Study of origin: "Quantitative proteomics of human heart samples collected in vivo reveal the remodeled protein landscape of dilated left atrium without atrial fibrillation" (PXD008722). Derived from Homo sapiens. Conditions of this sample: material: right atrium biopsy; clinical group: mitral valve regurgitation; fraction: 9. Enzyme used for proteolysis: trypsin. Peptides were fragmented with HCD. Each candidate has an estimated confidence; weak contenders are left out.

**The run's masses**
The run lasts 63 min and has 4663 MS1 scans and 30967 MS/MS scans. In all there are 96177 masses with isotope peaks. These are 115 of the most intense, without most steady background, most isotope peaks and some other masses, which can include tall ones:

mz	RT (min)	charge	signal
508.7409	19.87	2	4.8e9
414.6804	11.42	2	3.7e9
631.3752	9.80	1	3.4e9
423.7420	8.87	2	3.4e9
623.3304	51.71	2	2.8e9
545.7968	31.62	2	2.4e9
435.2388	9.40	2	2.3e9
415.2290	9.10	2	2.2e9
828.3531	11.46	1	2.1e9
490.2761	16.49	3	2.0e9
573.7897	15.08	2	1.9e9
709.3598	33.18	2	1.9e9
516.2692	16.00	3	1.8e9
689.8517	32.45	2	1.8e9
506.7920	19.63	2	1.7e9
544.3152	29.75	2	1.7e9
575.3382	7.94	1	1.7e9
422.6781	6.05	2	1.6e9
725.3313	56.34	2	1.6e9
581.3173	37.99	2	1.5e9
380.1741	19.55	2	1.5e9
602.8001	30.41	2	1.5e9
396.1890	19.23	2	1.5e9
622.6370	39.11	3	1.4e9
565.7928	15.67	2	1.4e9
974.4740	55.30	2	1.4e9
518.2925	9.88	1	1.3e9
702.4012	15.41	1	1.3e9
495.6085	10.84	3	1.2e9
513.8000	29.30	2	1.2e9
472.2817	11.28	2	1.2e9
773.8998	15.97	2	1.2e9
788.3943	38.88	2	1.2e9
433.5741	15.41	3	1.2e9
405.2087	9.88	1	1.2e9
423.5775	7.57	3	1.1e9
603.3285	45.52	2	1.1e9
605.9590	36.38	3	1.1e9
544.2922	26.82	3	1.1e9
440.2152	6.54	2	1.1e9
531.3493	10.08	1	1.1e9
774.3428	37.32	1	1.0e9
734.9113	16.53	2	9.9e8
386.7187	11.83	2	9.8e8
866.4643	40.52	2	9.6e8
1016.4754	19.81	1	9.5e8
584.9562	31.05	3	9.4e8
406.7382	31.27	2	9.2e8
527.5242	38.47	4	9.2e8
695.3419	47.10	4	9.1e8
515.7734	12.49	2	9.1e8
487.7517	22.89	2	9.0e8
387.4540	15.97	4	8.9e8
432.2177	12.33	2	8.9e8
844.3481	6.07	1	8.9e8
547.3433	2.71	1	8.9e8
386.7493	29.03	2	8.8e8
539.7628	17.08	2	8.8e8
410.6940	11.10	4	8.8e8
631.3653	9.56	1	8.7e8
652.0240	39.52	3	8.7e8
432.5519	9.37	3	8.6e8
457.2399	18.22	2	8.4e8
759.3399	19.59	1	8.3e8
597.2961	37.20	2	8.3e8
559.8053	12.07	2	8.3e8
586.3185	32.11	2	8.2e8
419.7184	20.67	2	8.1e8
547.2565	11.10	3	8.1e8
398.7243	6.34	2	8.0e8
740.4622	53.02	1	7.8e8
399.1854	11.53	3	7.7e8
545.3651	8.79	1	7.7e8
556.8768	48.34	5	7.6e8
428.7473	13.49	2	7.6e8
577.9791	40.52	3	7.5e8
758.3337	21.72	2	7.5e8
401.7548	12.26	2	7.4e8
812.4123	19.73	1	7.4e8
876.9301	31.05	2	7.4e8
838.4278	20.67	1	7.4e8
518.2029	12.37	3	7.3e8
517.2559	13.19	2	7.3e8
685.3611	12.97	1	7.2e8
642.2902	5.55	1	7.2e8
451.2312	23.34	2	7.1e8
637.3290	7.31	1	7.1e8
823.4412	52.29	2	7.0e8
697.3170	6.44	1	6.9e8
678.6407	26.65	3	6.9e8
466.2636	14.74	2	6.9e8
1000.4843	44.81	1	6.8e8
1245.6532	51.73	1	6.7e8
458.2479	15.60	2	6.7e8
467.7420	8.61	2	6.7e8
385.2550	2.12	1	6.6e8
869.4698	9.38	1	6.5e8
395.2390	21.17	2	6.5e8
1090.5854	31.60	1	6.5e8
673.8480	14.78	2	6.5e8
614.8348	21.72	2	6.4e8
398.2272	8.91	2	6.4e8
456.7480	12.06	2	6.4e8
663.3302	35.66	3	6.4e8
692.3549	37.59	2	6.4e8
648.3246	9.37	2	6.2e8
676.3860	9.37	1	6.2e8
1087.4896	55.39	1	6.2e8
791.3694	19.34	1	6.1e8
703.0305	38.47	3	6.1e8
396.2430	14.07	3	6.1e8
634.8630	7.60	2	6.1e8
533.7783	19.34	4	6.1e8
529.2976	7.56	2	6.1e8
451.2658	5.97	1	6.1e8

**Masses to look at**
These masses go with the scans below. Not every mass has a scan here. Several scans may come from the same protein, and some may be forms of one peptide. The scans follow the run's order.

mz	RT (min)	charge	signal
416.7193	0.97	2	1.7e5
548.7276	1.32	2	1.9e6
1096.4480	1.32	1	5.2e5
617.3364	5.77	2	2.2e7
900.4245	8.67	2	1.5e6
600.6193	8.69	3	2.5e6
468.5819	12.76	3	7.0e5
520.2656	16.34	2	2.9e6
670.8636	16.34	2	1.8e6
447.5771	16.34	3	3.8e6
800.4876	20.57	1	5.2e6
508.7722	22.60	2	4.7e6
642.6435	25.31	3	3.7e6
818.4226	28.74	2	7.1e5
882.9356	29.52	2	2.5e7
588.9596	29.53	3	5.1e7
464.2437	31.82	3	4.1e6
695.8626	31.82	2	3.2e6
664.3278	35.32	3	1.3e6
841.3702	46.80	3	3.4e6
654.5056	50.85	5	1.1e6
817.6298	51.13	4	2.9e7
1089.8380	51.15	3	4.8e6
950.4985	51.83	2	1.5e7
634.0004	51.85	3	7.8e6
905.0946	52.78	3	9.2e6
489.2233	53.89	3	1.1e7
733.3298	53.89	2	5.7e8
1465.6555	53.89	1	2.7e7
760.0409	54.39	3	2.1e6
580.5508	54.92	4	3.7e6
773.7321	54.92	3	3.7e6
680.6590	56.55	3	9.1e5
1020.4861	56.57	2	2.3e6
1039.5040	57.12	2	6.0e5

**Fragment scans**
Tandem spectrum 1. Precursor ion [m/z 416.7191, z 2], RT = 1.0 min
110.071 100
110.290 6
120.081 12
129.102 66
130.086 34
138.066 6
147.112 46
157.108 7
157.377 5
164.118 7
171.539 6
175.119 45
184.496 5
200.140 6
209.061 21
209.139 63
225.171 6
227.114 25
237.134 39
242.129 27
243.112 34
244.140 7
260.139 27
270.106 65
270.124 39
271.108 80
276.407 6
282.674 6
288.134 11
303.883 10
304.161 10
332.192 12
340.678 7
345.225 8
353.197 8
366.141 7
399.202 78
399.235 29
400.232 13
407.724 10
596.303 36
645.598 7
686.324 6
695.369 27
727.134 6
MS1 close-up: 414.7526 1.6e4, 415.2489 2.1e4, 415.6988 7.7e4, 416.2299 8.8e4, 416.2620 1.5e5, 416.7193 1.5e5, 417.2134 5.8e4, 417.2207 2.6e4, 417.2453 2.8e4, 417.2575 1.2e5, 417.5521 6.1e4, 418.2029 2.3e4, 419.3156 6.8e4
Fragment annotation:
mz,ion
110.071,immonium H
129.102,y1-H2O
130.086,y1-NH3
147.112,y1
200.140,y2-H2O
209.139,a2
237.134,b2
332.192,y3
596.303,y5
686.324,b6
695.369,y6
ID: HVYTNAK [0.90]

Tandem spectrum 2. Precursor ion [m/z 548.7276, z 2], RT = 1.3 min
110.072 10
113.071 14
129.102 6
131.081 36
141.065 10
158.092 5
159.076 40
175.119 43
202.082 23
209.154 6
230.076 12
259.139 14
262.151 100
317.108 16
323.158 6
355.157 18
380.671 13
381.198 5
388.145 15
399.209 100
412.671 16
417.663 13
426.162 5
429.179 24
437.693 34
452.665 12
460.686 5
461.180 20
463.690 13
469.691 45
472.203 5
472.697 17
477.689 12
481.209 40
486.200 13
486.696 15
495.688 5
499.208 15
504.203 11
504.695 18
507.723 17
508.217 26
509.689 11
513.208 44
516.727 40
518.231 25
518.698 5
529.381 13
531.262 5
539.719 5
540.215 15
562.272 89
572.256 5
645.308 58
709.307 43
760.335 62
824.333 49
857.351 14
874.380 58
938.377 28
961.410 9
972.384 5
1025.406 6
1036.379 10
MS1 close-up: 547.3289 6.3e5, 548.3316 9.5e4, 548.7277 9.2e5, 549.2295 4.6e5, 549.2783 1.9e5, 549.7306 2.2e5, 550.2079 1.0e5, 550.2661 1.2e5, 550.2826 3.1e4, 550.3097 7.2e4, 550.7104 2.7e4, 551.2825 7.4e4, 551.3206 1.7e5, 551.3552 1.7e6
Fragment annotation:
mz,ion
110.072,immonium H
131.081,a2
141.065,b2-H2O
158.092,y1-NH3
159.076,b2
175.119,y1
202.082,int(SN)
230.076,int(ND)
262.151,y2
317.108,int(SND)
323.158,y5-CH4SO^2+
355.157,y5^2+
380.671,y6-CH4SO^2+
381.198,y3-H2O
388.145,b4
399.209,y3
412.671,y6^2+
437.693,y7-CH4SO^2+
452.665,b8-H2O^2+
460.686,y7-H2O^2+
461.180,y7-NH3^2+
469.691,y7^2+
481.209,y8-CH4SO^2+
504.203,y8-H2O^2+
504.695,y8-NH3^2+
513.208,y8^2+
516.727,p-CH4SO^2+
539.719,p-H2O^2+
540.215,p-NH3^2+
562.272,y4
645.308,y5-CH4SO
709.307,y5
760.335,y6-CH4SO
824.333,y6
874.380,y7-CH4SO
938.377,y7
961.410,y8-CH4SO
1025.406,y8
ID: ASNDM(ox)YHSR [0.99]

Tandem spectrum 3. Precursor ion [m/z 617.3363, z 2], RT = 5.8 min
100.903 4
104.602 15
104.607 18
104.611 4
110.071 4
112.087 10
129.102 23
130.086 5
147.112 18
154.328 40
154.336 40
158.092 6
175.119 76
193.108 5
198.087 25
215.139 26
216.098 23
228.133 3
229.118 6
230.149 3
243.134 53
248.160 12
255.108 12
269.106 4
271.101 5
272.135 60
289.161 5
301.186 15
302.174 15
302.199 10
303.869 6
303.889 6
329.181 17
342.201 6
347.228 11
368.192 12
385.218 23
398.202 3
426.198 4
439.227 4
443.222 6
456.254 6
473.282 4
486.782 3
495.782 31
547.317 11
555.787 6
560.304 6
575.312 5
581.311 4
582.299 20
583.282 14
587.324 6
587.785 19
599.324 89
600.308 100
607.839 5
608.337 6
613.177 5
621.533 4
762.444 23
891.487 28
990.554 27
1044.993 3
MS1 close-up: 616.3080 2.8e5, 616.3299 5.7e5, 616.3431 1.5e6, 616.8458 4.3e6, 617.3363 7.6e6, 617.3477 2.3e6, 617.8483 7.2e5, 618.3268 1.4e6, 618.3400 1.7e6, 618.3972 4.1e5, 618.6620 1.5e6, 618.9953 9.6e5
Fragment annotation: -
ID: none found

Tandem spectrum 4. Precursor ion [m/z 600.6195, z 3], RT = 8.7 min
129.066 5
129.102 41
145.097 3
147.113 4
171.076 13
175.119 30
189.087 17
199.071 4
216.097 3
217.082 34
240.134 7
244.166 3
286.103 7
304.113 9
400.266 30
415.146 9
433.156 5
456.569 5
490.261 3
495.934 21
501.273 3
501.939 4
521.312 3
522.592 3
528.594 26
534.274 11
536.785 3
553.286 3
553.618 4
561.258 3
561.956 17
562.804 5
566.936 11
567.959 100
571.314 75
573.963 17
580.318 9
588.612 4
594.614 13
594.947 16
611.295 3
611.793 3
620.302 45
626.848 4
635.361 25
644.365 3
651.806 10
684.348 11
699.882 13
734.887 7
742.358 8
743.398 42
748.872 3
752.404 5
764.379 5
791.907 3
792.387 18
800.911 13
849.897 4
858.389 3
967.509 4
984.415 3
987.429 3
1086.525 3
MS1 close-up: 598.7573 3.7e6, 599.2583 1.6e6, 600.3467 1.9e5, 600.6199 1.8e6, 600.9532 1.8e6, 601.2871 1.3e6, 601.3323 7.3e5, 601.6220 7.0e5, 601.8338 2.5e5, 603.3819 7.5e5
Fragment annotation:
mz,ion
175.119,y1
189.087,a2
199.071,b2-H2O
216.097,int(SQ)
217.082,b2
286.103,b3-H2O
304.113,b3
400.266,y3
415.146,b4-H2O
433.156,b4
528.594,y13^3+
566.936,y14^3+
567.959,p-H3PO4^3+
571.314,y10-H3PO4^2+
594.614,p-H2O^3+
594.947,p-NH3^3+
611.295,y10-H2O^2+
611.793,y10-NH3^2+
620.302,y10^2+
635.361,y11-H3PO4^2+
651.806,b12-H3PO4^2+
684.348,y11^2+
699.882,y12-H3PO4^2+
743.398,y13-H3PO4^2+
748.872,y12^2+
764.379,b14-H3PO4^2+
792.387,y13^2+
800.911,y14-H3PO4^2+
849.897,y14^2+
ID: TDSEKPFRGSQS(ph)PKR [0.90]; alternatively TDSEKPFRGS(ph)QSPKR [0.10]

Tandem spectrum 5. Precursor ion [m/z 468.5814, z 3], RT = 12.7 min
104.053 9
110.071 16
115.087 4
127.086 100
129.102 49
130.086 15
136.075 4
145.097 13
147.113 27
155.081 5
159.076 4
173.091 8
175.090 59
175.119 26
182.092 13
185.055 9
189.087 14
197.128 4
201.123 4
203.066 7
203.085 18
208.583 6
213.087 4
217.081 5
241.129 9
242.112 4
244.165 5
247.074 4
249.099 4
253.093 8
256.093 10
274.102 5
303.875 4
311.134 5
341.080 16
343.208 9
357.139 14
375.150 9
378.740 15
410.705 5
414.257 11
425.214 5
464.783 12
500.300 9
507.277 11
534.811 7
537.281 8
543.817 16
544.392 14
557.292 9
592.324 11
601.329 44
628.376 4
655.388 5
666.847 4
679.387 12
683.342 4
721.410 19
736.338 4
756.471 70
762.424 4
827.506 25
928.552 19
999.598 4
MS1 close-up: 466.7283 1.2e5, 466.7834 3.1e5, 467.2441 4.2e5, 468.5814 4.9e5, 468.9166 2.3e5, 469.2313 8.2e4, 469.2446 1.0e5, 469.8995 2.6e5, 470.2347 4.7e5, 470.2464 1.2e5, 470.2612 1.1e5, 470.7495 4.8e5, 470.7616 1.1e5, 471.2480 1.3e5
Fragment annotation:
mz,ion
104.053,immonium M
129.102,y1-H2O
130.086,y1-NH3
145.097,int(AT-CO)
147.113,y1
155.081,int(AT-H2O)
159.076,int(SA)
173.091,int(AT)
175.090,a2
185.055,int(DS-H2O)
203.066,int(DS)
203.085,b2
213.087,int(PD)
247.074,int(MD)
256.093,int(DSA-H2O)
274.102,int(DSA)
375.150,int(DSAT)
378.740,y6^2+
414.257,y7^2+
464.783,y8^2+
500.300,y9^2+
534.811,y10-H2O^2+
543.817,y10^2+
544.392,y4
592.324,y11-H2O^2+
601.329,y11^2+
666.847,y12^2+
756.471,y6
827.506,y7
928.552,y8
999.598,y9
ID: AMDSATAPDKIRK [0.99]

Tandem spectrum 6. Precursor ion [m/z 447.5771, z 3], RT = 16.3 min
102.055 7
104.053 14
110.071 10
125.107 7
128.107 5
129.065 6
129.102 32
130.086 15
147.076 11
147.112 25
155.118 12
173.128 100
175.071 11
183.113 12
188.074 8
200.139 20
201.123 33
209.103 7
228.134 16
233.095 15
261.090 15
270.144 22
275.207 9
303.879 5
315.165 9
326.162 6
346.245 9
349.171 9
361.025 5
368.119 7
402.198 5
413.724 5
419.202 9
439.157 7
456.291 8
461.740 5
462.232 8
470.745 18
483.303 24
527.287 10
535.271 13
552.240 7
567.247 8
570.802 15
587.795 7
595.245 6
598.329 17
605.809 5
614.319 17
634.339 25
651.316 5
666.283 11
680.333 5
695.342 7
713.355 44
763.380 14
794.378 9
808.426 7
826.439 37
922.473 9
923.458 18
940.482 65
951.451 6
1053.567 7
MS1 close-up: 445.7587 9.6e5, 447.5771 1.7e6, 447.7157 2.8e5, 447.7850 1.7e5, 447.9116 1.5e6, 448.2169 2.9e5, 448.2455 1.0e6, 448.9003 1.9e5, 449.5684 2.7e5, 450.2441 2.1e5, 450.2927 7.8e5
Fragment annotation:
mz,ion
110.071,immonium H
129.102,y1-H2O
130.086,y1-NH3
147.076,int(SS-CO)
147.112,y1
173.128,a2
175.071,int(SS)
183.113,b2-H2O
200.139,int(AK)
201.123,b2
209.103,int(HA)
228.134,int(LN)
270.144,b3-H2O
275.207,y2
315.165,int(SLN)
346.245,y3
368.119,int(DDH)
402.198,int(SSLN)
413.724,y7^2+
439.157,int(DDHA)
461.740,y8-H2O^2+
462.232,y8-NH3^2+
470.745,y8^2+
483.303,y4
527.287,y9^2+
570.802,y10^2+
598.329,y5
605.809,y11-NH3^2+
614.319,y11^2+
695.342,y6-H2O
713.355,y6
808.426,y7-H2O
826.439,y7
922.473,y8-H2O
923.458,y8-NH3
940.482,y8
1053.567,y9
ID: LSSLNLDDHAKK [0.99]

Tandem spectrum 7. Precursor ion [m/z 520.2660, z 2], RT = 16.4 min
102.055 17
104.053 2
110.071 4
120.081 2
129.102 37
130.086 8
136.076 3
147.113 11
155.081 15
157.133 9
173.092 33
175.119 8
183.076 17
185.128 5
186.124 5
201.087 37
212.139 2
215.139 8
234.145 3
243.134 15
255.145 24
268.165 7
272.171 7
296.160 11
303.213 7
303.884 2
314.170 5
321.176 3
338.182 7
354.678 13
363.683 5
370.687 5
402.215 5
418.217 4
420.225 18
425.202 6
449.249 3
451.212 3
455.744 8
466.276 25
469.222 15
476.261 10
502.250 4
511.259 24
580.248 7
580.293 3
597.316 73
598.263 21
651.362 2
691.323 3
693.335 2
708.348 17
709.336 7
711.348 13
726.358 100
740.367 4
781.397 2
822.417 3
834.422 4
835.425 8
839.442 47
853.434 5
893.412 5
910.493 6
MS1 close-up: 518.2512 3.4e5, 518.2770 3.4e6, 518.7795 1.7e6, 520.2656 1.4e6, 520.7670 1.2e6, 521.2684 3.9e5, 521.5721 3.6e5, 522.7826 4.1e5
Fragment annotation:
mz,ion
102.055,a1
104.053,immonium M
129.102,y1-H2O
130.086,y1-NH3
136.076,immonium Y
147.113,y1
157.133,int(AL-CO)
173.092,a2
183.076,b2-H2O
185.128,int(AL)
201.087,b2
215.139,int(LE-CO)
243.134,int(LE)
296.160,b3-H2O
303.213,y2
314.170,b3
354.678,y5-H2O^2+
363.683,y5^2+
420.225,y6^2+
425.202,b4-H2O
449.249,y3-NH3
451.212,int(MYR)
455.744,y7^2+
466.276,y3
511.259,p-H2O^2+
580.293,y4-NH3
597.316,y4
708.348,y5-H2O
709.336,y5-NH3
726.358,y5
822.417,y6-NH3
839.442,y6
893.412,b7
ID: EALEMYRK [0.99]

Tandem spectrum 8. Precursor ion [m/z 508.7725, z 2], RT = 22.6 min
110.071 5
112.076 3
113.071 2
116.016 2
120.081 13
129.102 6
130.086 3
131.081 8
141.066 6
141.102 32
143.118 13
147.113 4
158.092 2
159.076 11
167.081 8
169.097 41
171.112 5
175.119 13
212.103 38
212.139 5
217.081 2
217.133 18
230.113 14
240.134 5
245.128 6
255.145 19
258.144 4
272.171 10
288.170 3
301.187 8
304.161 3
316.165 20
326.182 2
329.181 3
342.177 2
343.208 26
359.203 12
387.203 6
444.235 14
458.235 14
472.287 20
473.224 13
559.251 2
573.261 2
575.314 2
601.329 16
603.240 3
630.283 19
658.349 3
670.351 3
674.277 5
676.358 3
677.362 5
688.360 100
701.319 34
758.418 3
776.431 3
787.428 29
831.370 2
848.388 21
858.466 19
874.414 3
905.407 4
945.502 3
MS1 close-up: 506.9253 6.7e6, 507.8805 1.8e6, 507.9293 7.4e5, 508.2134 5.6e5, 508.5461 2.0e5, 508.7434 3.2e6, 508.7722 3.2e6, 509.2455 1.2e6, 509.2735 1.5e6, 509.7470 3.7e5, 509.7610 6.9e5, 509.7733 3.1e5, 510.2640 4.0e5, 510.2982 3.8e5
Fragment annotation:
mz,ion
131.081,a2
141.066,b2-H2O
143.118,int(AV-CO)
158.092,y1-NH3
159.076,b2
171.112,int(AV)
175.119,y1
212.103,b3-H2O
217.081,int(SE)
230.113,b3
240.134,int(SAV-H2O)
255.145,y2-NH3
258.144,int(SAV)
272.171,y2
301.187,a4
329.181,b4
342.177,y3-NH3
359.203,y3
472.287,y4
601.329,y5
670.351,y6-H2O
688.360,y6
787.428,y7
858.466,y8
945.502,y9
ID: ASAVSELSPR [0.99]

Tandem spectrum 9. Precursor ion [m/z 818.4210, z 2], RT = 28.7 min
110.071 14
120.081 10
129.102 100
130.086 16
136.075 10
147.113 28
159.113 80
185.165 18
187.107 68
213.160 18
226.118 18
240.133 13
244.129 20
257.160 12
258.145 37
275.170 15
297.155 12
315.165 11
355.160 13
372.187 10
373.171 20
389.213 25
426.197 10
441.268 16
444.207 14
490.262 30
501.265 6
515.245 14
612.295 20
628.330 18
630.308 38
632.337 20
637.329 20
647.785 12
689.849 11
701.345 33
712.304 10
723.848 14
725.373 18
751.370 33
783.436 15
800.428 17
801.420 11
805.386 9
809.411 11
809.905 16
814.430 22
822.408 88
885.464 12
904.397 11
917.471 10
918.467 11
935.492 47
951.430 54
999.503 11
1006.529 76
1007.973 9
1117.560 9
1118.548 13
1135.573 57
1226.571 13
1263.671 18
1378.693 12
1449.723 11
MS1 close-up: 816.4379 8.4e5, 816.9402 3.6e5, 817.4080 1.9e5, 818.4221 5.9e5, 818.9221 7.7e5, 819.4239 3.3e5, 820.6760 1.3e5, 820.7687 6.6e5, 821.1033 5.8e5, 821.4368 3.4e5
Fragment annotation:
mz,ion
120.081,immonium F
129.102,y1-H2O
130.086,y1-NH3
147.113,y1
159.113,a2
187.107,b2
240.133,b3-H2O
244.129,int(DK)
257.160,y2-H2O
258.145,b3
275.170,y2
315.165,int(ADK)
355.160,b4-H2O
372.187,y3-NH3
373.171,b4
389.213,y3
444.207,int(ADKE)
490.262,y4
501.265,b5
612.295,b6-H2O
630.308,b6
632.337,y11^2+
637.329,y5
689.849,y12^2+
701.345,b7
725.373,y13^2+
751.370,y6
805.386,y7-NH3
809.411,p-H2O^2+
809.905,p-NH3^2+
814.430,b8
822.408,y7
885.464,b9
918.467,y8-NH3
935.492,y8
999.503,b10
1006.529,y9
1117.560,y10-H2O
1118.548,y10-NH3
1135.573,y10
1263.671,y11
1378.693,y12
1449.723,y13
ID: SVADKEAIANFTNQK [0.99]

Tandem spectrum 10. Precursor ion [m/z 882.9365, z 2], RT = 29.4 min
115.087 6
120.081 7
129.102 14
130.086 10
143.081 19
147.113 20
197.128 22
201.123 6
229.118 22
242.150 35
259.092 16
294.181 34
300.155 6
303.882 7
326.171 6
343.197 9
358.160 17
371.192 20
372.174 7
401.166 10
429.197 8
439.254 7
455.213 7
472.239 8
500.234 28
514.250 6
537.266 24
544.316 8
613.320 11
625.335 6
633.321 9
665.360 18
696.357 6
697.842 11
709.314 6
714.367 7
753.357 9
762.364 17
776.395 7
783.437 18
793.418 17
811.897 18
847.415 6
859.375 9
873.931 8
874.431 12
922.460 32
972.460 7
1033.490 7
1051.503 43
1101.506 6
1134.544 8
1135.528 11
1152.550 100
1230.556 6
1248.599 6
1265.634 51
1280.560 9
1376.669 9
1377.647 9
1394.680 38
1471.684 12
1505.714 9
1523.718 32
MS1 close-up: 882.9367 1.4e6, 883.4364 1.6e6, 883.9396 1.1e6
Fragment annotation:
mz,ion
115.087,a2
120.081,immonium F
129.102,y1-H2O
130.086,y1-NH3
143.081,b2
147.113,y1
201.123,int(VE-CO)
229.118,int(VE)
242.150,b3
259.092,int(EQ(deam))
294.181,y2
300.155,int(AVE)
343.197,a4
358.160,int(VEQ(deam))
371.192,b4
372.174,int(EQ(deam)L)
429.197,int(AVEQ(deam))
472.239,a5
500.234,b5
537.266,y4
613.320,b6
633.321,y10^2+
665.360,y5
696.357,b7-H2O
697.842,y11^2+
714.367,b7
753.357,y12-H2O^2+
762.364,y12^2+
776.395,y6-NH3
793.418,y6
811.897,y13^2+
847.415,y14^2+
873.931,p-H2O^2+
874.431,p-H2O^2+ M+1
922.460,y7
1033.490,y8-H2O
1051.503,y8
1134.544,y9-H2O
1135.528,y9-NH3
1152.550,y9
1248.599,y10-NH3
1265.634,y10
1376.669,y11-H2O
1377.647,y11-NH3
1394.680,y11
1471.684,b13
1505.714,y12-H2O
1523.718,y12
ID: AAVEQ(deam)LTEEQKNEFK [0.99]

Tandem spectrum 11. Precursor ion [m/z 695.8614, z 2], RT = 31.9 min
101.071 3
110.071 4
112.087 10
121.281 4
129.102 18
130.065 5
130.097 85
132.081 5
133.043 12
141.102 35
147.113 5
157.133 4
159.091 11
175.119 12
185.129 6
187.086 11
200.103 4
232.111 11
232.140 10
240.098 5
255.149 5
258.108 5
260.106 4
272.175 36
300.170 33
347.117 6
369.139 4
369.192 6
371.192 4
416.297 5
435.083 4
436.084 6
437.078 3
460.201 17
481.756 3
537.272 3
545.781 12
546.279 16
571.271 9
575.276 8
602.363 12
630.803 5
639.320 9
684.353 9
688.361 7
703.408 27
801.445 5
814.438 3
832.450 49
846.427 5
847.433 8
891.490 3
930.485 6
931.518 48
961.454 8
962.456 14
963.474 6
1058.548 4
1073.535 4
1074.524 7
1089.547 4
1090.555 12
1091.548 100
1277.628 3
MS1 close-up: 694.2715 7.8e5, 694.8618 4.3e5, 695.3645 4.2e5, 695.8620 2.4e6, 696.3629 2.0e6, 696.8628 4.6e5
Fragment annotation:
mz,ion
112.087,immonium R-NH3
133.043,immonium C(cam)
159.091,immonium W
175.119,y1
232.111,int(C(cam)V-CO)
260.106,int(C(cam)V)
272.175,a2
300.170,b2
347.117,int(WC(cam))
416.297,y3
460.201,b3
537.272,y9-H2O^2+
546.279,y9^2+
602.363,y5
630.803,y10-NH3^2+
639.320,y10^2+
703.408,y6
814.438,y7-H2O
832.450,y7
931.518,y8
1073.535,y9-H2O
1074.524,y9-NH3
1091.548,y9
1277.628,y10
ID: LWC(cam)VETGEIKR [0.99]

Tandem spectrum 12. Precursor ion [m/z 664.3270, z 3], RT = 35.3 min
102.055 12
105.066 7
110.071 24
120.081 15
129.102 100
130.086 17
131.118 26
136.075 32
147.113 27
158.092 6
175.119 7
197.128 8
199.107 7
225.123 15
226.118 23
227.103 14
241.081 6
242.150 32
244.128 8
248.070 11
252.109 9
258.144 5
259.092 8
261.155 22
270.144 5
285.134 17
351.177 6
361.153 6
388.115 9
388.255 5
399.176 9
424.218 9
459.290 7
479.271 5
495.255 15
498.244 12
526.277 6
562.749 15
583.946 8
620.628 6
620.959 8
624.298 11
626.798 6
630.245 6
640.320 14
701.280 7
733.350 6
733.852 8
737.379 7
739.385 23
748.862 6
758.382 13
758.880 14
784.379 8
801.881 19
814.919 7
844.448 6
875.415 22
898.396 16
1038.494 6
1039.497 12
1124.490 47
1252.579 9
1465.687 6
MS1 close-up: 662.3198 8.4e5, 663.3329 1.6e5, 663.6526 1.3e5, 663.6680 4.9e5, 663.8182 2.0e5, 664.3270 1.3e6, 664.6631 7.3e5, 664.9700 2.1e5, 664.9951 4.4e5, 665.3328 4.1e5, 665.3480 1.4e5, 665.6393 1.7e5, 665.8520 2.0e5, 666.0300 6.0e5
Fragment annotation: -
ID: no confident match

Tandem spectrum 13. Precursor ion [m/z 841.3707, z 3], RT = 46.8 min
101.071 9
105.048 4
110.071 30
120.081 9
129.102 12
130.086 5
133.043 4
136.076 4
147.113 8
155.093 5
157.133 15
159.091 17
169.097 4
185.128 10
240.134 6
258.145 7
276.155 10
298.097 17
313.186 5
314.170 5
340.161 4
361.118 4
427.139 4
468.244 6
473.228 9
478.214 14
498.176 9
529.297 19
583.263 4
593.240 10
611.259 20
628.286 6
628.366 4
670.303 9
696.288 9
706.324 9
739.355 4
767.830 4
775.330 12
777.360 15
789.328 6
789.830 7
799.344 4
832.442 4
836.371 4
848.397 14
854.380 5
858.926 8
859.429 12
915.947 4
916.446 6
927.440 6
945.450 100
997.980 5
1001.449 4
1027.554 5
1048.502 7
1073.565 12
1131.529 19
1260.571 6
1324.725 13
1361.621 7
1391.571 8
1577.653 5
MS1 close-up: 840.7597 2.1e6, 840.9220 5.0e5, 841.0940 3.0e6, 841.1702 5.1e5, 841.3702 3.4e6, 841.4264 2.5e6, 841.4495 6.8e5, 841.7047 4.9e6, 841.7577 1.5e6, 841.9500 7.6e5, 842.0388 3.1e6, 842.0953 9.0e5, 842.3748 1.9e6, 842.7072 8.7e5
Fragment annotation:
mz,ion
110.071,immonium H
120.081,immonium F
129.102,y1-H2O
130.086,y1-NH3
133.043,immonium C(cam)
147.113,y1
157.133,int(AL-CO)
159.091,immonium W
169.097,int(PA)
185.128,int(AL)
240.134,int(PAA)
258.145,y2-H2O
276.155,y2
298.097,b2
314.170,int(EAL)
361.118,int(C(cam)EA)
427.139,b3
468.244,int(PAALD)
473.228,y9^2+
478.214,y4
498.176,b4
583.263,a5
593.240,y5
611.259,b5
696.288,b11^2+
706.324,y6
739.355,b6
777.360,y7
789.328,b12^2+
789.830,b12^2+ M+1
836.371,b7-H2O
848.397,y8
854.380,b7
927.440,y9-H2O
945.450,y9
1001.449,b8
1131.529,y10
1260.571,y11
1361.621,y12
1391.571,b11
1577.653,b12
ID: HC(cam)EALKDFC(cam)TEWPAALDSDEK [0.99]
Probable second peptide in the scan: QTQPTVNWVVPVADK (2+), giving y5 529.297, y6 628.366, y9 1027.554, y12 1324.725

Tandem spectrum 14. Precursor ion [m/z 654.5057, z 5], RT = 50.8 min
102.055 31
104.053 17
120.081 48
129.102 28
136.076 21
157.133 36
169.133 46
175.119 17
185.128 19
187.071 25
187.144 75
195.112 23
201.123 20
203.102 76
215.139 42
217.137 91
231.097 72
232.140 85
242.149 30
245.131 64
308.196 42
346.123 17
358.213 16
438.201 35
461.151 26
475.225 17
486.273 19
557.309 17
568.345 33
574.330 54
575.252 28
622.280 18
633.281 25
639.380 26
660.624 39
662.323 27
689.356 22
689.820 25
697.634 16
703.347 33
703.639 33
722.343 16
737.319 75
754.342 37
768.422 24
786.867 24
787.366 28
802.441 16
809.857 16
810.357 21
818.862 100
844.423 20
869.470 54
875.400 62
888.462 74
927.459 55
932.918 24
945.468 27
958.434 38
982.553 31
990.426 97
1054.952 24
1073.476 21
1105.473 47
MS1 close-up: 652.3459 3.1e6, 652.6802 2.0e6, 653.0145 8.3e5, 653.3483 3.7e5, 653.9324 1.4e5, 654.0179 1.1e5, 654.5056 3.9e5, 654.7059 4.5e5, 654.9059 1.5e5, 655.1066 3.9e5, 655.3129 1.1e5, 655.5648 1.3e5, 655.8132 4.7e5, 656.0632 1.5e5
Fragment annotation:
mz,ion
102.055,immonium E
104.053,immonium M
175.119,y1
187.071,int(GE)
187.144,int(TI-CO)
203.102,int(ET-CO)
215.139,int(TI)
217.137,a2
231.097,int(ET)
232.140,y2
242.149,int(LQ)
245.131,b2
346.123,int(TED)
358.213,b3
438.201,y8^2+
461.151,int(TEDD)
486.273,b4
557.309,b5
575.252,y5
622.280,y16^3+
633.281,y11^2+
660.624,y17^3+
689.820,y12^2+
703.347,y6
703.639,y18^3+
722.343,y13-CH4SO^2+
737.319,y19^3+
754.342,y13^2+
786.867,y14-CH4SO^2+
787.366,y14-CH4SO^2+ M+1
809.857,y14-H2O^2+
810.357,y14-NH3^2+
818.862,y14^2+
844.423,b8
875.400,y8
927.459,b9-H2O
932.918,y16^2+
945.468,b9
990.426,y9
1054.952,y18^2+
1073.476,y19-CH4SO^2+
1105.473,y19^2+
ID: IMLQATGETITEDDIEELM(ox)KDGDKNNDGR selected as M+1 [0.99]

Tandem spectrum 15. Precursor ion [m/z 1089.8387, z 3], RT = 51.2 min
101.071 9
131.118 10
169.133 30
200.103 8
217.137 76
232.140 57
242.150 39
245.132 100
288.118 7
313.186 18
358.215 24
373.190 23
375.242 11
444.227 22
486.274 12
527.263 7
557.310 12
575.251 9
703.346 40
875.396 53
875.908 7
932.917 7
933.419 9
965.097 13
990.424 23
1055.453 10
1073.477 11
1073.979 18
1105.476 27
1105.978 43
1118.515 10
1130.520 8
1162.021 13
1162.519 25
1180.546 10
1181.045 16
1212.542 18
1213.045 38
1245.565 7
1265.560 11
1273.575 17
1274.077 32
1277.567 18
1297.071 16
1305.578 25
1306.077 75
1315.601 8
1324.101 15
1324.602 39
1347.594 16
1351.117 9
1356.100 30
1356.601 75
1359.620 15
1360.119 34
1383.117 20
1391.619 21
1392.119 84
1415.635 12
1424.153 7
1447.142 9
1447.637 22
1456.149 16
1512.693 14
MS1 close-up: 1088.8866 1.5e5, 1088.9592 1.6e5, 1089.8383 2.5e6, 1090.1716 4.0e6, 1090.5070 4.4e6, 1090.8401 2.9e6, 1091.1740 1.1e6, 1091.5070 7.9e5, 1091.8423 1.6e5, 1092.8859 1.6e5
Fragment annotation:
mz,ion
101.071,immonium Q
200.103,int(QA)
217.137,a2
232.140,y2
242.150,int(LQ)
245.132,b2
288.118,int(TGE)
313.186,int(LQA)
358.215,b3
373.190,int(MLQ)
444.227,int(MLQA)
486.274,b4
557.310,b5
575.251,y5
703.346,y6
875.396,y8
932.917,y16^2+
933.419,y16^2+ M+1
990.424,y9
1073.477,y19-CH4SO^2+
1073.979,y19-CH4SO^2+ M+1
1105.476,y19^2+
1105.978,y19^2+ M+1
1118.515,y10
1162.021,y20^2+
1162.519,y20^2+ M+1
1180.546,y21-CH4SO^2+
1181.045,y21-CH4SO^2+ M+1
1212.542,y21^2+
1213.045,y21^2+ M+1
1265.560,y11
1273.575,y23-CH4SO^2+
1274.077,b23-H2O^2+
1297.071,y23-NH3^2+
1305.578,y23^2+
1306.077,y23^2+ M+1
1324.101,y24-CH4SO^2+
1324.602,y24-CH4SO^2+ M+1
1347.594,y24-NH3^2+
1356.100,y24^2+
1356.601,y24^2+ M+1
1359.620,y25-CH4SO^2+
1360.119,y25-CH4SO^2+ M+1
1383.117,y25-NH3^2+
1391.619,y25^2+
1447.142,y26-NH3^2+
1447.637,y26-NH3^2+ M+1
ID: IMLQATGETITEDDIEELM(ox)KDGDKNNDGR [0.99]

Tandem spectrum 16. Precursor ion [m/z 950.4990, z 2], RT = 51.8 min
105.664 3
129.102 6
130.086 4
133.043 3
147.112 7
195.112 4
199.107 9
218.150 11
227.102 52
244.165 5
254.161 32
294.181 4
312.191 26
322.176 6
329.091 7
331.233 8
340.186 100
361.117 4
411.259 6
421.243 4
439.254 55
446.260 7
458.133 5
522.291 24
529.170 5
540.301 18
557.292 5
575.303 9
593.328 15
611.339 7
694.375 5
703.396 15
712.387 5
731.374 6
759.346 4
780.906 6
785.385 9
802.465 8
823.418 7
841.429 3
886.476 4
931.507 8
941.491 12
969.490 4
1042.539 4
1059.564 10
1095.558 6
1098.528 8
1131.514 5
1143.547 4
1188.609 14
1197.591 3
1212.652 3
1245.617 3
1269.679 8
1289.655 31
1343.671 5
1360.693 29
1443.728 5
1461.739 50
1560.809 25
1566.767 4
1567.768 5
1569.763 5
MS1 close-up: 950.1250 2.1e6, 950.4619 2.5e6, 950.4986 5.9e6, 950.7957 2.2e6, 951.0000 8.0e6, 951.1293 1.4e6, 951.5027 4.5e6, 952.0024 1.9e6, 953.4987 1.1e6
Fragment annotation:
mz,ion
129.102,y1-H2O
130.086,y1-NH3
147.112,y1
446.260,y4
557.292,y5-H2O
575.303,y5
694.375,b6-H2O
703.396,y6
712.387,b6
823.418,b7-H2O
841.429,b7
941.491,p-H2O^2+
1042.539,y10-NH3
1059.564,y10
1188.609,y11
1197.591,b11
ID: EDLKLP(ox)EGELGKEIEGK [0.35]

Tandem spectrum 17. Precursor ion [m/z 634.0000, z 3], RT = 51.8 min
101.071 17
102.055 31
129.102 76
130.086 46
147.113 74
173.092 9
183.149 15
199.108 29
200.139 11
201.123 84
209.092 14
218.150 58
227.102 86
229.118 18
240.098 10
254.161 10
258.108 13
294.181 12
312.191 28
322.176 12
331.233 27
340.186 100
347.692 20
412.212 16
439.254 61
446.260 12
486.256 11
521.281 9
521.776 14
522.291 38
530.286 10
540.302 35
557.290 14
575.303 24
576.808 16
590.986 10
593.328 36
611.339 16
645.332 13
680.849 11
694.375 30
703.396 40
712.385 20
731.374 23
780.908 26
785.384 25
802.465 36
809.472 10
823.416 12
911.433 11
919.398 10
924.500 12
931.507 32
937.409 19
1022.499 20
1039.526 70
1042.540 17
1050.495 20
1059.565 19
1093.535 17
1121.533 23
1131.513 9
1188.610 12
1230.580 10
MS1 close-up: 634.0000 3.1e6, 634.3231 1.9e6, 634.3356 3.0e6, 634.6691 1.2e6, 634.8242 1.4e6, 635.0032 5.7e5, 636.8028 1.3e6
Fragment annotation:
mz,ion
102.055,a1
129.102,y1-H2O
130.086,y1-NH3
147.113,y1
347.692,b6-H2O^2+
412.212,b7-H2O^2+
446.260,y4
486.256,b4
521.281,y10-H2O^2+
521.776,y10-NH3^2+
530.286,y10^2+
557.290,y5-H2O
575.303,y5
590.986,y16^3+
694.375,b6-H2O
703.396,y6
712.385,b6
823.416,b7-H2O
1042.540,y10-NH3
1059.565,y10
1188.610,y11
ID: EDLKLP(ox)EGELGKEIEGK [0.40]

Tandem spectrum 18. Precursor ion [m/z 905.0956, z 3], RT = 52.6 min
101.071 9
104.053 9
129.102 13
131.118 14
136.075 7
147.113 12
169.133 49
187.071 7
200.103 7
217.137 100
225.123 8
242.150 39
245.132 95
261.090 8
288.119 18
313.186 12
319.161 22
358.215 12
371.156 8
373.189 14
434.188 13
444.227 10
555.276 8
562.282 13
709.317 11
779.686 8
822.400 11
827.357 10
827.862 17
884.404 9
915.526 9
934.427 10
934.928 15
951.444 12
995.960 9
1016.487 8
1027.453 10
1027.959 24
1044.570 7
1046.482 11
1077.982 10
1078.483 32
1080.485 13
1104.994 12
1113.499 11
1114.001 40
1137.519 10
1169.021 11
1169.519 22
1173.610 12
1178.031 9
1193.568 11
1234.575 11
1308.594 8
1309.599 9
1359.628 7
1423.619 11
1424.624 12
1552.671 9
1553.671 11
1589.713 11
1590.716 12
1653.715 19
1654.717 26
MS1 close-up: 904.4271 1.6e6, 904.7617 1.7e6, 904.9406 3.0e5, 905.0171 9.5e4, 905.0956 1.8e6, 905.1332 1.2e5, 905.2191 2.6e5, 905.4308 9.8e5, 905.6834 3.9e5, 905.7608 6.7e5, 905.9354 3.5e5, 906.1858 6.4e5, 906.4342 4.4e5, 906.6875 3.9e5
Fragment annotation:
mz,ion
101.071,immonium Q
104.053,immonium M
129.102,y1-H2O
147.113,y1
187.071,int(GE)
200.103,int(QA)
217.137,a2
242.150,int(LQ)
245.132,b2
288.119,int(TGE)
313.186,int(LQA)
319.161,y3
358.215,b3
373.189,int(MLQ)
434.188,y4
444.227,int(MLQA)
562.282,y5
709.317,y6
822.400,y7
827.357,y14^2+
827.862,y14^2+ M+1
934.427,y16^2+
934.928,y16^2+ M+1
951.444,y8
1016.487,y9-CH4SO
1027.453,y18^2+
1027.959,y18^2+ M+1
1077.982,y19^2+
1078.483,y19^2+ M+1
1080.485,y9
1104.994,y20-NH3^2+
1113.499,y20^2+
1114.001,y20^2+ M+1
1169.021,y21-NH3^2+
1169.519,y21-NH3^2+ M+1
1193.568,y10
1308.594,y11
1309.599,y11 M+1
1359.628,y12-CH4SO
1423.619,y12
1424.624,y12 M+1
1552.671,y13
1553.671,y13 M+1
1589.713,y14-CH4SO
1590.716,y14-CH4SO M+1
1653.715,y14
1654.717,y14 M+1
ID: IMLQATGETITEDDIEELM(ox)KDGDK selected as M+2 [0.98]

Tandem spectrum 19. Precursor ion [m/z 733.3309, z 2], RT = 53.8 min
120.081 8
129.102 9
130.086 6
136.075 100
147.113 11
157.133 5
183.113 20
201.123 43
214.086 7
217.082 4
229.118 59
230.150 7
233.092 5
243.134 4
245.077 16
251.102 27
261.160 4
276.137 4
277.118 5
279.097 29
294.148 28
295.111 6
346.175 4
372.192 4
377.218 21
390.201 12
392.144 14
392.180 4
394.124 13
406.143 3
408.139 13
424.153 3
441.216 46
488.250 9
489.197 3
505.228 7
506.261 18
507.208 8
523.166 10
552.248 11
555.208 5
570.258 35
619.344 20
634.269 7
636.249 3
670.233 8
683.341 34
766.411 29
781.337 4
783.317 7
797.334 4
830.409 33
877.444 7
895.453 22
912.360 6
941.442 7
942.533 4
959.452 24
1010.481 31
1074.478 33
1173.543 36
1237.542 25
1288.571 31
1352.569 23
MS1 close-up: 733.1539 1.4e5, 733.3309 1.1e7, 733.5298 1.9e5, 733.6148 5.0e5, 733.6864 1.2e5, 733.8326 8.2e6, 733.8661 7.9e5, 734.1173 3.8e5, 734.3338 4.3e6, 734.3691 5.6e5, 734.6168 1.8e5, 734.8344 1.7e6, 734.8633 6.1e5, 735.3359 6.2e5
Fragment annotation:
mz,ion
120.081,immonium F
129.102,y1-H2O
130.086,y1-NH3
136.075,immonium Y
147.113,y1
201.123,a2
217.082,int(DE-CO)
229.118,b2
230.150,y2-CH4SO
243.134,int(LE)
245.077,int(DE)
251.102,int(DY-CO)
261.160,int(FL)
276.137,y2-H2O
277.118,y2-NH3
279.097,int(DY)
294.148,y2
295.111,int(FM(ox))
372.192,int(EFL-H2O)
377.218,y3-CH4SO
390.201,int(EFL)
392.144,int(DEF)
392.180,b3
394.124,int(DYD)
406.143,int(EFM(ox)-H2O)
408.139,int(YDE)
424.153,int(EFM(ox))
441.216,y3
489.197,b4-H2O
505.228,int(DEFL)
506.261,y4-CH4SO
507.208,b4
523.166,int(DYDE)
552.248,y4-H2O
555.208,int(YDEF)
570.258,y4
619.344,y5-CH4SO
636.249,b5
683.341,y5
766.411,y6-CH4SO
783.317,b6
830.409,y6
895.453,y7-CH4SO
941.442,y7-H2O
959.452,y7
1010.481,y8-CH4SO
1074.478,y8
1173.543,y9-CH4SO
1237.542,y9
1288.571,y10-CH4SO
1352.569,y10
ID: IDYDEFLEFM(ox)K [0.99]

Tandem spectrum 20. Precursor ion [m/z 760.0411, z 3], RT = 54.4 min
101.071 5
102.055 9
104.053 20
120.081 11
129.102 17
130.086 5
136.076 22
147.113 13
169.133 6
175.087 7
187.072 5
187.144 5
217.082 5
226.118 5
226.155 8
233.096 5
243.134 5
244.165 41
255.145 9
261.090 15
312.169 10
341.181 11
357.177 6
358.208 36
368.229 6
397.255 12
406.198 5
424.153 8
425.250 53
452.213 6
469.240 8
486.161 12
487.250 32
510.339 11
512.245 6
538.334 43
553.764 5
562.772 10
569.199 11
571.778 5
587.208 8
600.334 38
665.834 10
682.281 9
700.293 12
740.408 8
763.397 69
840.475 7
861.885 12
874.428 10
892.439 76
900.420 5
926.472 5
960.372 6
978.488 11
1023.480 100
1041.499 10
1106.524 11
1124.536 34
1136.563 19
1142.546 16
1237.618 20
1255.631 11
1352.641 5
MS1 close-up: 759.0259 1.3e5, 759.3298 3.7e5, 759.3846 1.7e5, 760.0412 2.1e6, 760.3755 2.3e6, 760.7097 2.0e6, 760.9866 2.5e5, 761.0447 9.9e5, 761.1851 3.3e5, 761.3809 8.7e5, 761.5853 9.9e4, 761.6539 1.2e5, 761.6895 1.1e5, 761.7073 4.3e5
Fragment annotation: -
ID: none found

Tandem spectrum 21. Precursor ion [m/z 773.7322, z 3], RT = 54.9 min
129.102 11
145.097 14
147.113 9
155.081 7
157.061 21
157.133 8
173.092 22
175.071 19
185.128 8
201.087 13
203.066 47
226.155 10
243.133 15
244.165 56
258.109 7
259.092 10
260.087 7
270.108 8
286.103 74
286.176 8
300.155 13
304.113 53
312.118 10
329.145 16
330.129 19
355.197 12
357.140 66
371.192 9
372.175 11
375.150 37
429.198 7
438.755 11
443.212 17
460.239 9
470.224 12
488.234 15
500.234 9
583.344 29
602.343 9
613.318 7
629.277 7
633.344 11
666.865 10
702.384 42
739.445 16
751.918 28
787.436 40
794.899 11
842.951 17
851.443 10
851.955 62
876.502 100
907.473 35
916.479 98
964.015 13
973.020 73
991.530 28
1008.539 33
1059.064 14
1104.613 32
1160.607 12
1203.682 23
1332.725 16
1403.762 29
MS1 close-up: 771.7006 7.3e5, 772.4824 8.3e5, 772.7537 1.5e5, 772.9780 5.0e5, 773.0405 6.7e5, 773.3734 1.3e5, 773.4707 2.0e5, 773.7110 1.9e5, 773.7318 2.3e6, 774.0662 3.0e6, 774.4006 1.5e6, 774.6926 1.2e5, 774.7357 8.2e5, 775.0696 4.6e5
Fragment annotation:
mz,ion
129.102,y1-H2O
145.097,int(TA-CO)
147.113,y1
155.081,int(TA-H2O)
157.133,int(AL-CO)
173.092,int(TA)
175.071,a2
185.128,int(AL)
201.087,int(EA)
203.066,b2
226.155,y2-H2O
243.133,int(LE)
244.165,y2
259.092,int(EE)
286.103,b3-H2O
286.176,int(TAL)
300.155,int(EAV)
304.113,b3
312.118,int(EEA-H2O)
330.129,int(EEA)
355.197,y3-H2O
357.140,b4-H2O
371.192,int(EAVA)
372.175,int(LEE)
375.150,b4
429.198,int(EEAV)
438.755,y7^2+
443.212,int(ALEE)
460.239,a5
470.224,b5-H2O
488.234,b5
583.344,y5
602.343,y10^2+
666.865,y11^2+
702.384,y12^2+
739.445,y6
751.918,y13^2+
787.436,y14^2+
842.951,y15-H2O^2+
851.955,y15^2+
876.502,y7
907.473,y16-H2O^2+
916.479,y16^2+
964.015,y17-H2O^2+
973.020,y17^2+
991.530,y8
1008.539,y18^2+
1059.064,y19^2+
1104.613,y9
1203.682,y10
1332.725,y11
1403.762,y12
ID: SDTALEEAVAEVLDHRPIEPK [0.99]

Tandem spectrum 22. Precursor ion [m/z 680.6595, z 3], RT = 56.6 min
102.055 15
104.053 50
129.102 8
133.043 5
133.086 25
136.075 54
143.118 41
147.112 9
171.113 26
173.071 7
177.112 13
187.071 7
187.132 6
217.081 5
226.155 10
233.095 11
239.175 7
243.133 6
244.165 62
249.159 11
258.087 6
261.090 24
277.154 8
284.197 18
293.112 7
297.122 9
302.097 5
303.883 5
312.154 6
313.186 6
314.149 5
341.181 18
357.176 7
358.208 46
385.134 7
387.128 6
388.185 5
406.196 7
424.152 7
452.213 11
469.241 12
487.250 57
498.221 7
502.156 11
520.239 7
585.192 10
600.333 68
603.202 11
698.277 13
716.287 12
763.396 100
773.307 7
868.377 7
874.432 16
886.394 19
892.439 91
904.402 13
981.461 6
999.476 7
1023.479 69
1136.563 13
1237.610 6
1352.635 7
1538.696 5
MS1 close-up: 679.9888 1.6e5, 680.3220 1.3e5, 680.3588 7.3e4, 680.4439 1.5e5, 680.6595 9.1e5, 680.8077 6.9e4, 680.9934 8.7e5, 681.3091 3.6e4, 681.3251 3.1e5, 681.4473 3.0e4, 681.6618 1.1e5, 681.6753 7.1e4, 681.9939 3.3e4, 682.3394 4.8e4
Fragment annotation:
mz,ion
102.055,immonium E
104.053,immonium M
129.102,y1-H2O
136.075,immonium Y
143.118,a2
147.112,y1
171.113,b2
187.071,int(GE)
217.081,int(DT)
226.155,y2-H2O
233.095,int(ME-CO)
243.133,int(LE)
244.165,y2
249.159,int(YL-CO)
261.090,int(ME)
277.154,int(YL)
284.197,b3
293.112,int(EY)
302.097,int(GED)
341.181,y3-NH3
357.176,int(LEN)
358.208,y3
388.185,int(EYL-H2O)
406.196,int(EYL)
424.152,int(MEY)
469.241,y4-H2O
487.250,y4
520.239,int(YLEN)
600.333,y5
763.396,y6
874.432,y7-H2O
886.394,b8-H2O
892.439,y7
904.402,b8
999.476,b9-H2O
1023.479,y8
1136.563,y9
1237.610,y10
1352.635,y11
1538.696,y13
ID: GIIW(diox)GEDTLMEYLENPK [0.90]

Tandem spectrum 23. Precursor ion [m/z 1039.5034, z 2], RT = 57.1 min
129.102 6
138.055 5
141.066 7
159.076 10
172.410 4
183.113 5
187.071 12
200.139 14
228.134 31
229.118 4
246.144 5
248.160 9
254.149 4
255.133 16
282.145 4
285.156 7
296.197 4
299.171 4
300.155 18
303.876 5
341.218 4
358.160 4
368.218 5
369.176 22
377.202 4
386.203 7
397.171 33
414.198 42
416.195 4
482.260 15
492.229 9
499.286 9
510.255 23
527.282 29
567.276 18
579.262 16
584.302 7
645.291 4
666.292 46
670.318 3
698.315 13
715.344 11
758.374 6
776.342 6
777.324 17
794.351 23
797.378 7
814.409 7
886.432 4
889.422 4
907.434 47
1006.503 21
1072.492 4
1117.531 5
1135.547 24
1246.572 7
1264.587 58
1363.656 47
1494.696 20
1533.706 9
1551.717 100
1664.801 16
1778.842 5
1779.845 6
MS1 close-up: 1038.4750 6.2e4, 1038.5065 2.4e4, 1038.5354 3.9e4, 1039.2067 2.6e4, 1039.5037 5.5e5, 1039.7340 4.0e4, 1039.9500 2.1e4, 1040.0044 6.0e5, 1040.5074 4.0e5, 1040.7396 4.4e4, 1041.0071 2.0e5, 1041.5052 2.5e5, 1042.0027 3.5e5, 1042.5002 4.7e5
Fragment annotation:
mz,ion
129.102,y1-H2O
159.076,a2
187.071,b2
200.139,int(LN-CO)
228.134,int(LN)
229.118,int(VE)
248.160,y2
282.145,b3-H2O
285.156,int(NIG)
299.171,int(ALN)
300.155,b3
341.218,int(LNI)
358.160,int(VEE)
377.202,y3
386.203,a4
397.171,b4-NH3
414.198,b4
416.195,int(NIGM)
492.229,y4
499.286,a5
510.255,b5-NH3
527.282,b5
567.276,b6-NH3
579.262,y5
584.302,b6
666.292,y6
698.315,b7-NH3
715.344,b7
776.342,y7-H2O
777.324,y7-NH3
794.351,y7
797.378,b8-NH3
814.409,b8
889.422,y8-H2O
907.434,y8
1006.503,y9
1072.492,b10
1117.531,y10-H2O
1135.547,y10
1246.572,y11-H2O
1264.587,y11
1363.656,y12
1494.696,y13
1533.706,y14-H2O
1551.717,y14
1664.801,y15
1778.842,y16
1779.845,y16 M+1
ID: N(deam)ALNIGMVEEVLQSSDETK [0.80]

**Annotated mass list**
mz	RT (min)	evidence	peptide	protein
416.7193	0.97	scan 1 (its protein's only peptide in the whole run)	HVYTNAK	USP16 (rests on one peptide)
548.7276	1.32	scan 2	ASNDM(ox)YHSR	CST3
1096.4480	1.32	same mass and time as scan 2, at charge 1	ASNDM(ox)YHSR	CST3
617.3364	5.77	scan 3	unlabelled	-
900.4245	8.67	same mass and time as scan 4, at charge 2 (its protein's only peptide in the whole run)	TDSEKPFRGSQS(ph)PKR (site uncertain)	THRAP3 (rests on one peptide)
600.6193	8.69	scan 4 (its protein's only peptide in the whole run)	TDSEKPFRGSQS(ph)PKR (site uncertain)	THRAP3 (rests on one peptide)
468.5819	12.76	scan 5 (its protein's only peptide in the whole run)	AMDSATAPDKIRK	ACP6 (rests on one peptide)
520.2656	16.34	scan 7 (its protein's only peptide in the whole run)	EALEMYRK	DGKZ (rests on one peptide)
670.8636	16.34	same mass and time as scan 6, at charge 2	LSSLNLDDHAKK	MRPS35
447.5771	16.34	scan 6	LSSLNLDDHAKK	MRPS35
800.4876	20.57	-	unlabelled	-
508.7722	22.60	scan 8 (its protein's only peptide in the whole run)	ASAVSELSPR	THRAP3 (rests on one peptide)
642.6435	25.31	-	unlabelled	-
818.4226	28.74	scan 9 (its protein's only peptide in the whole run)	SVADKEAIANFTNQK	BMP2K (rests on one peptide)
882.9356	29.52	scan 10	AAVEQ(deam)LTEEQKNEFK	TNNC1
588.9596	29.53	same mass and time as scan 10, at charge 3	AAVEQ(deam)LTEEQKNEFK	TNNC1
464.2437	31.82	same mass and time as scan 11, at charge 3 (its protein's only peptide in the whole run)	LWC(cam)VETGEIKR	MLST8 (rests on one peptide)
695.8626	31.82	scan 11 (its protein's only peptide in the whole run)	LWC(cam)VETGEIKR	MLST8 (rests on one peptide)
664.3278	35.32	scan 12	unlabelled	-
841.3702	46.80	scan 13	HC(cam)EALKDFC(cam)TEWPAALDSDEK	MRPS35
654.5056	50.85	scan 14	IMLQATGETITEDDIEELM(ox)KDGDKNNDGR selected as M+1	TNNC1
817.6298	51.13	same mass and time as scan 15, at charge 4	IMLQATGETITEDDIEELM(ox)KDGDKNNDGR	TNNC1
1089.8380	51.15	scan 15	IMLQATGETITEDDIEELM(ox)KDGDKNNDGR	TNNC1
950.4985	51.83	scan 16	EDLKLP(ox)EGELGKEIEGK (only a guess)	EIF5A2, if the peptide is right
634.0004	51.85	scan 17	EDLKLP(ox)EGELGKEIEGK (only a guess)	EIF5A2, if the peptide is right
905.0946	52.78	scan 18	IMLQATGETITEDDIEELM(ox)KDGDK selected as M+2	TNNC1
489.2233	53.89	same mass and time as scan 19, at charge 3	IDYDEFLEFM(ox)K	TNNC1
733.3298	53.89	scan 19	IDYDEFLEFM(ox)K	TNNC1
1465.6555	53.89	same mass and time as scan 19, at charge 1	IDYDEFLEFM(ox)K	TNNC1
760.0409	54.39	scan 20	unlabelled	-
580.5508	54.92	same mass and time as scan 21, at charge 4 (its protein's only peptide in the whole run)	SDTALEEAVAEVLDHRPIEPK	PRUNE1 (rests on one peptide)
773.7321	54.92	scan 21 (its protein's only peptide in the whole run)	SDTALEEAVAEVLDHRPIEPK	PRUNE1 (rests on one peptide)
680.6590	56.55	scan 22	GIIW(diox)GEDTLMEYLENPK	CYCS
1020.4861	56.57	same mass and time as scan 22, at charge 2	GIIW(diox)GEDTLMEYLENPK	CYCS
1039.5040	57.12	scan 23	N(deam)ALNIGMVEEVLQSSDETK (uncertain)	ECHDC1, if the peptide is right

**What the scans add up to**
- Scans 4 and 8: 2 peptides of Thyroid hormone receptor-associated protein 3 (THRAP3, Q9Y2W1). These scans cover residues 236-245 and 397-411 of its 955 residues.
- Scans 6 and 13: 2 peptides of Small ribosomal subunit protein mS35 (MRPS35, P82673). These scans cover residues 122-142 and 177-188 of its 323 residues.
- Scans 10, 14, 15, 18 and 19: 4 peptides of Troponin C, slow skeletal and cardiac muscles (TNNC1, P63316). These scans cover residues 7-21 and 119-158 of its 161 residues.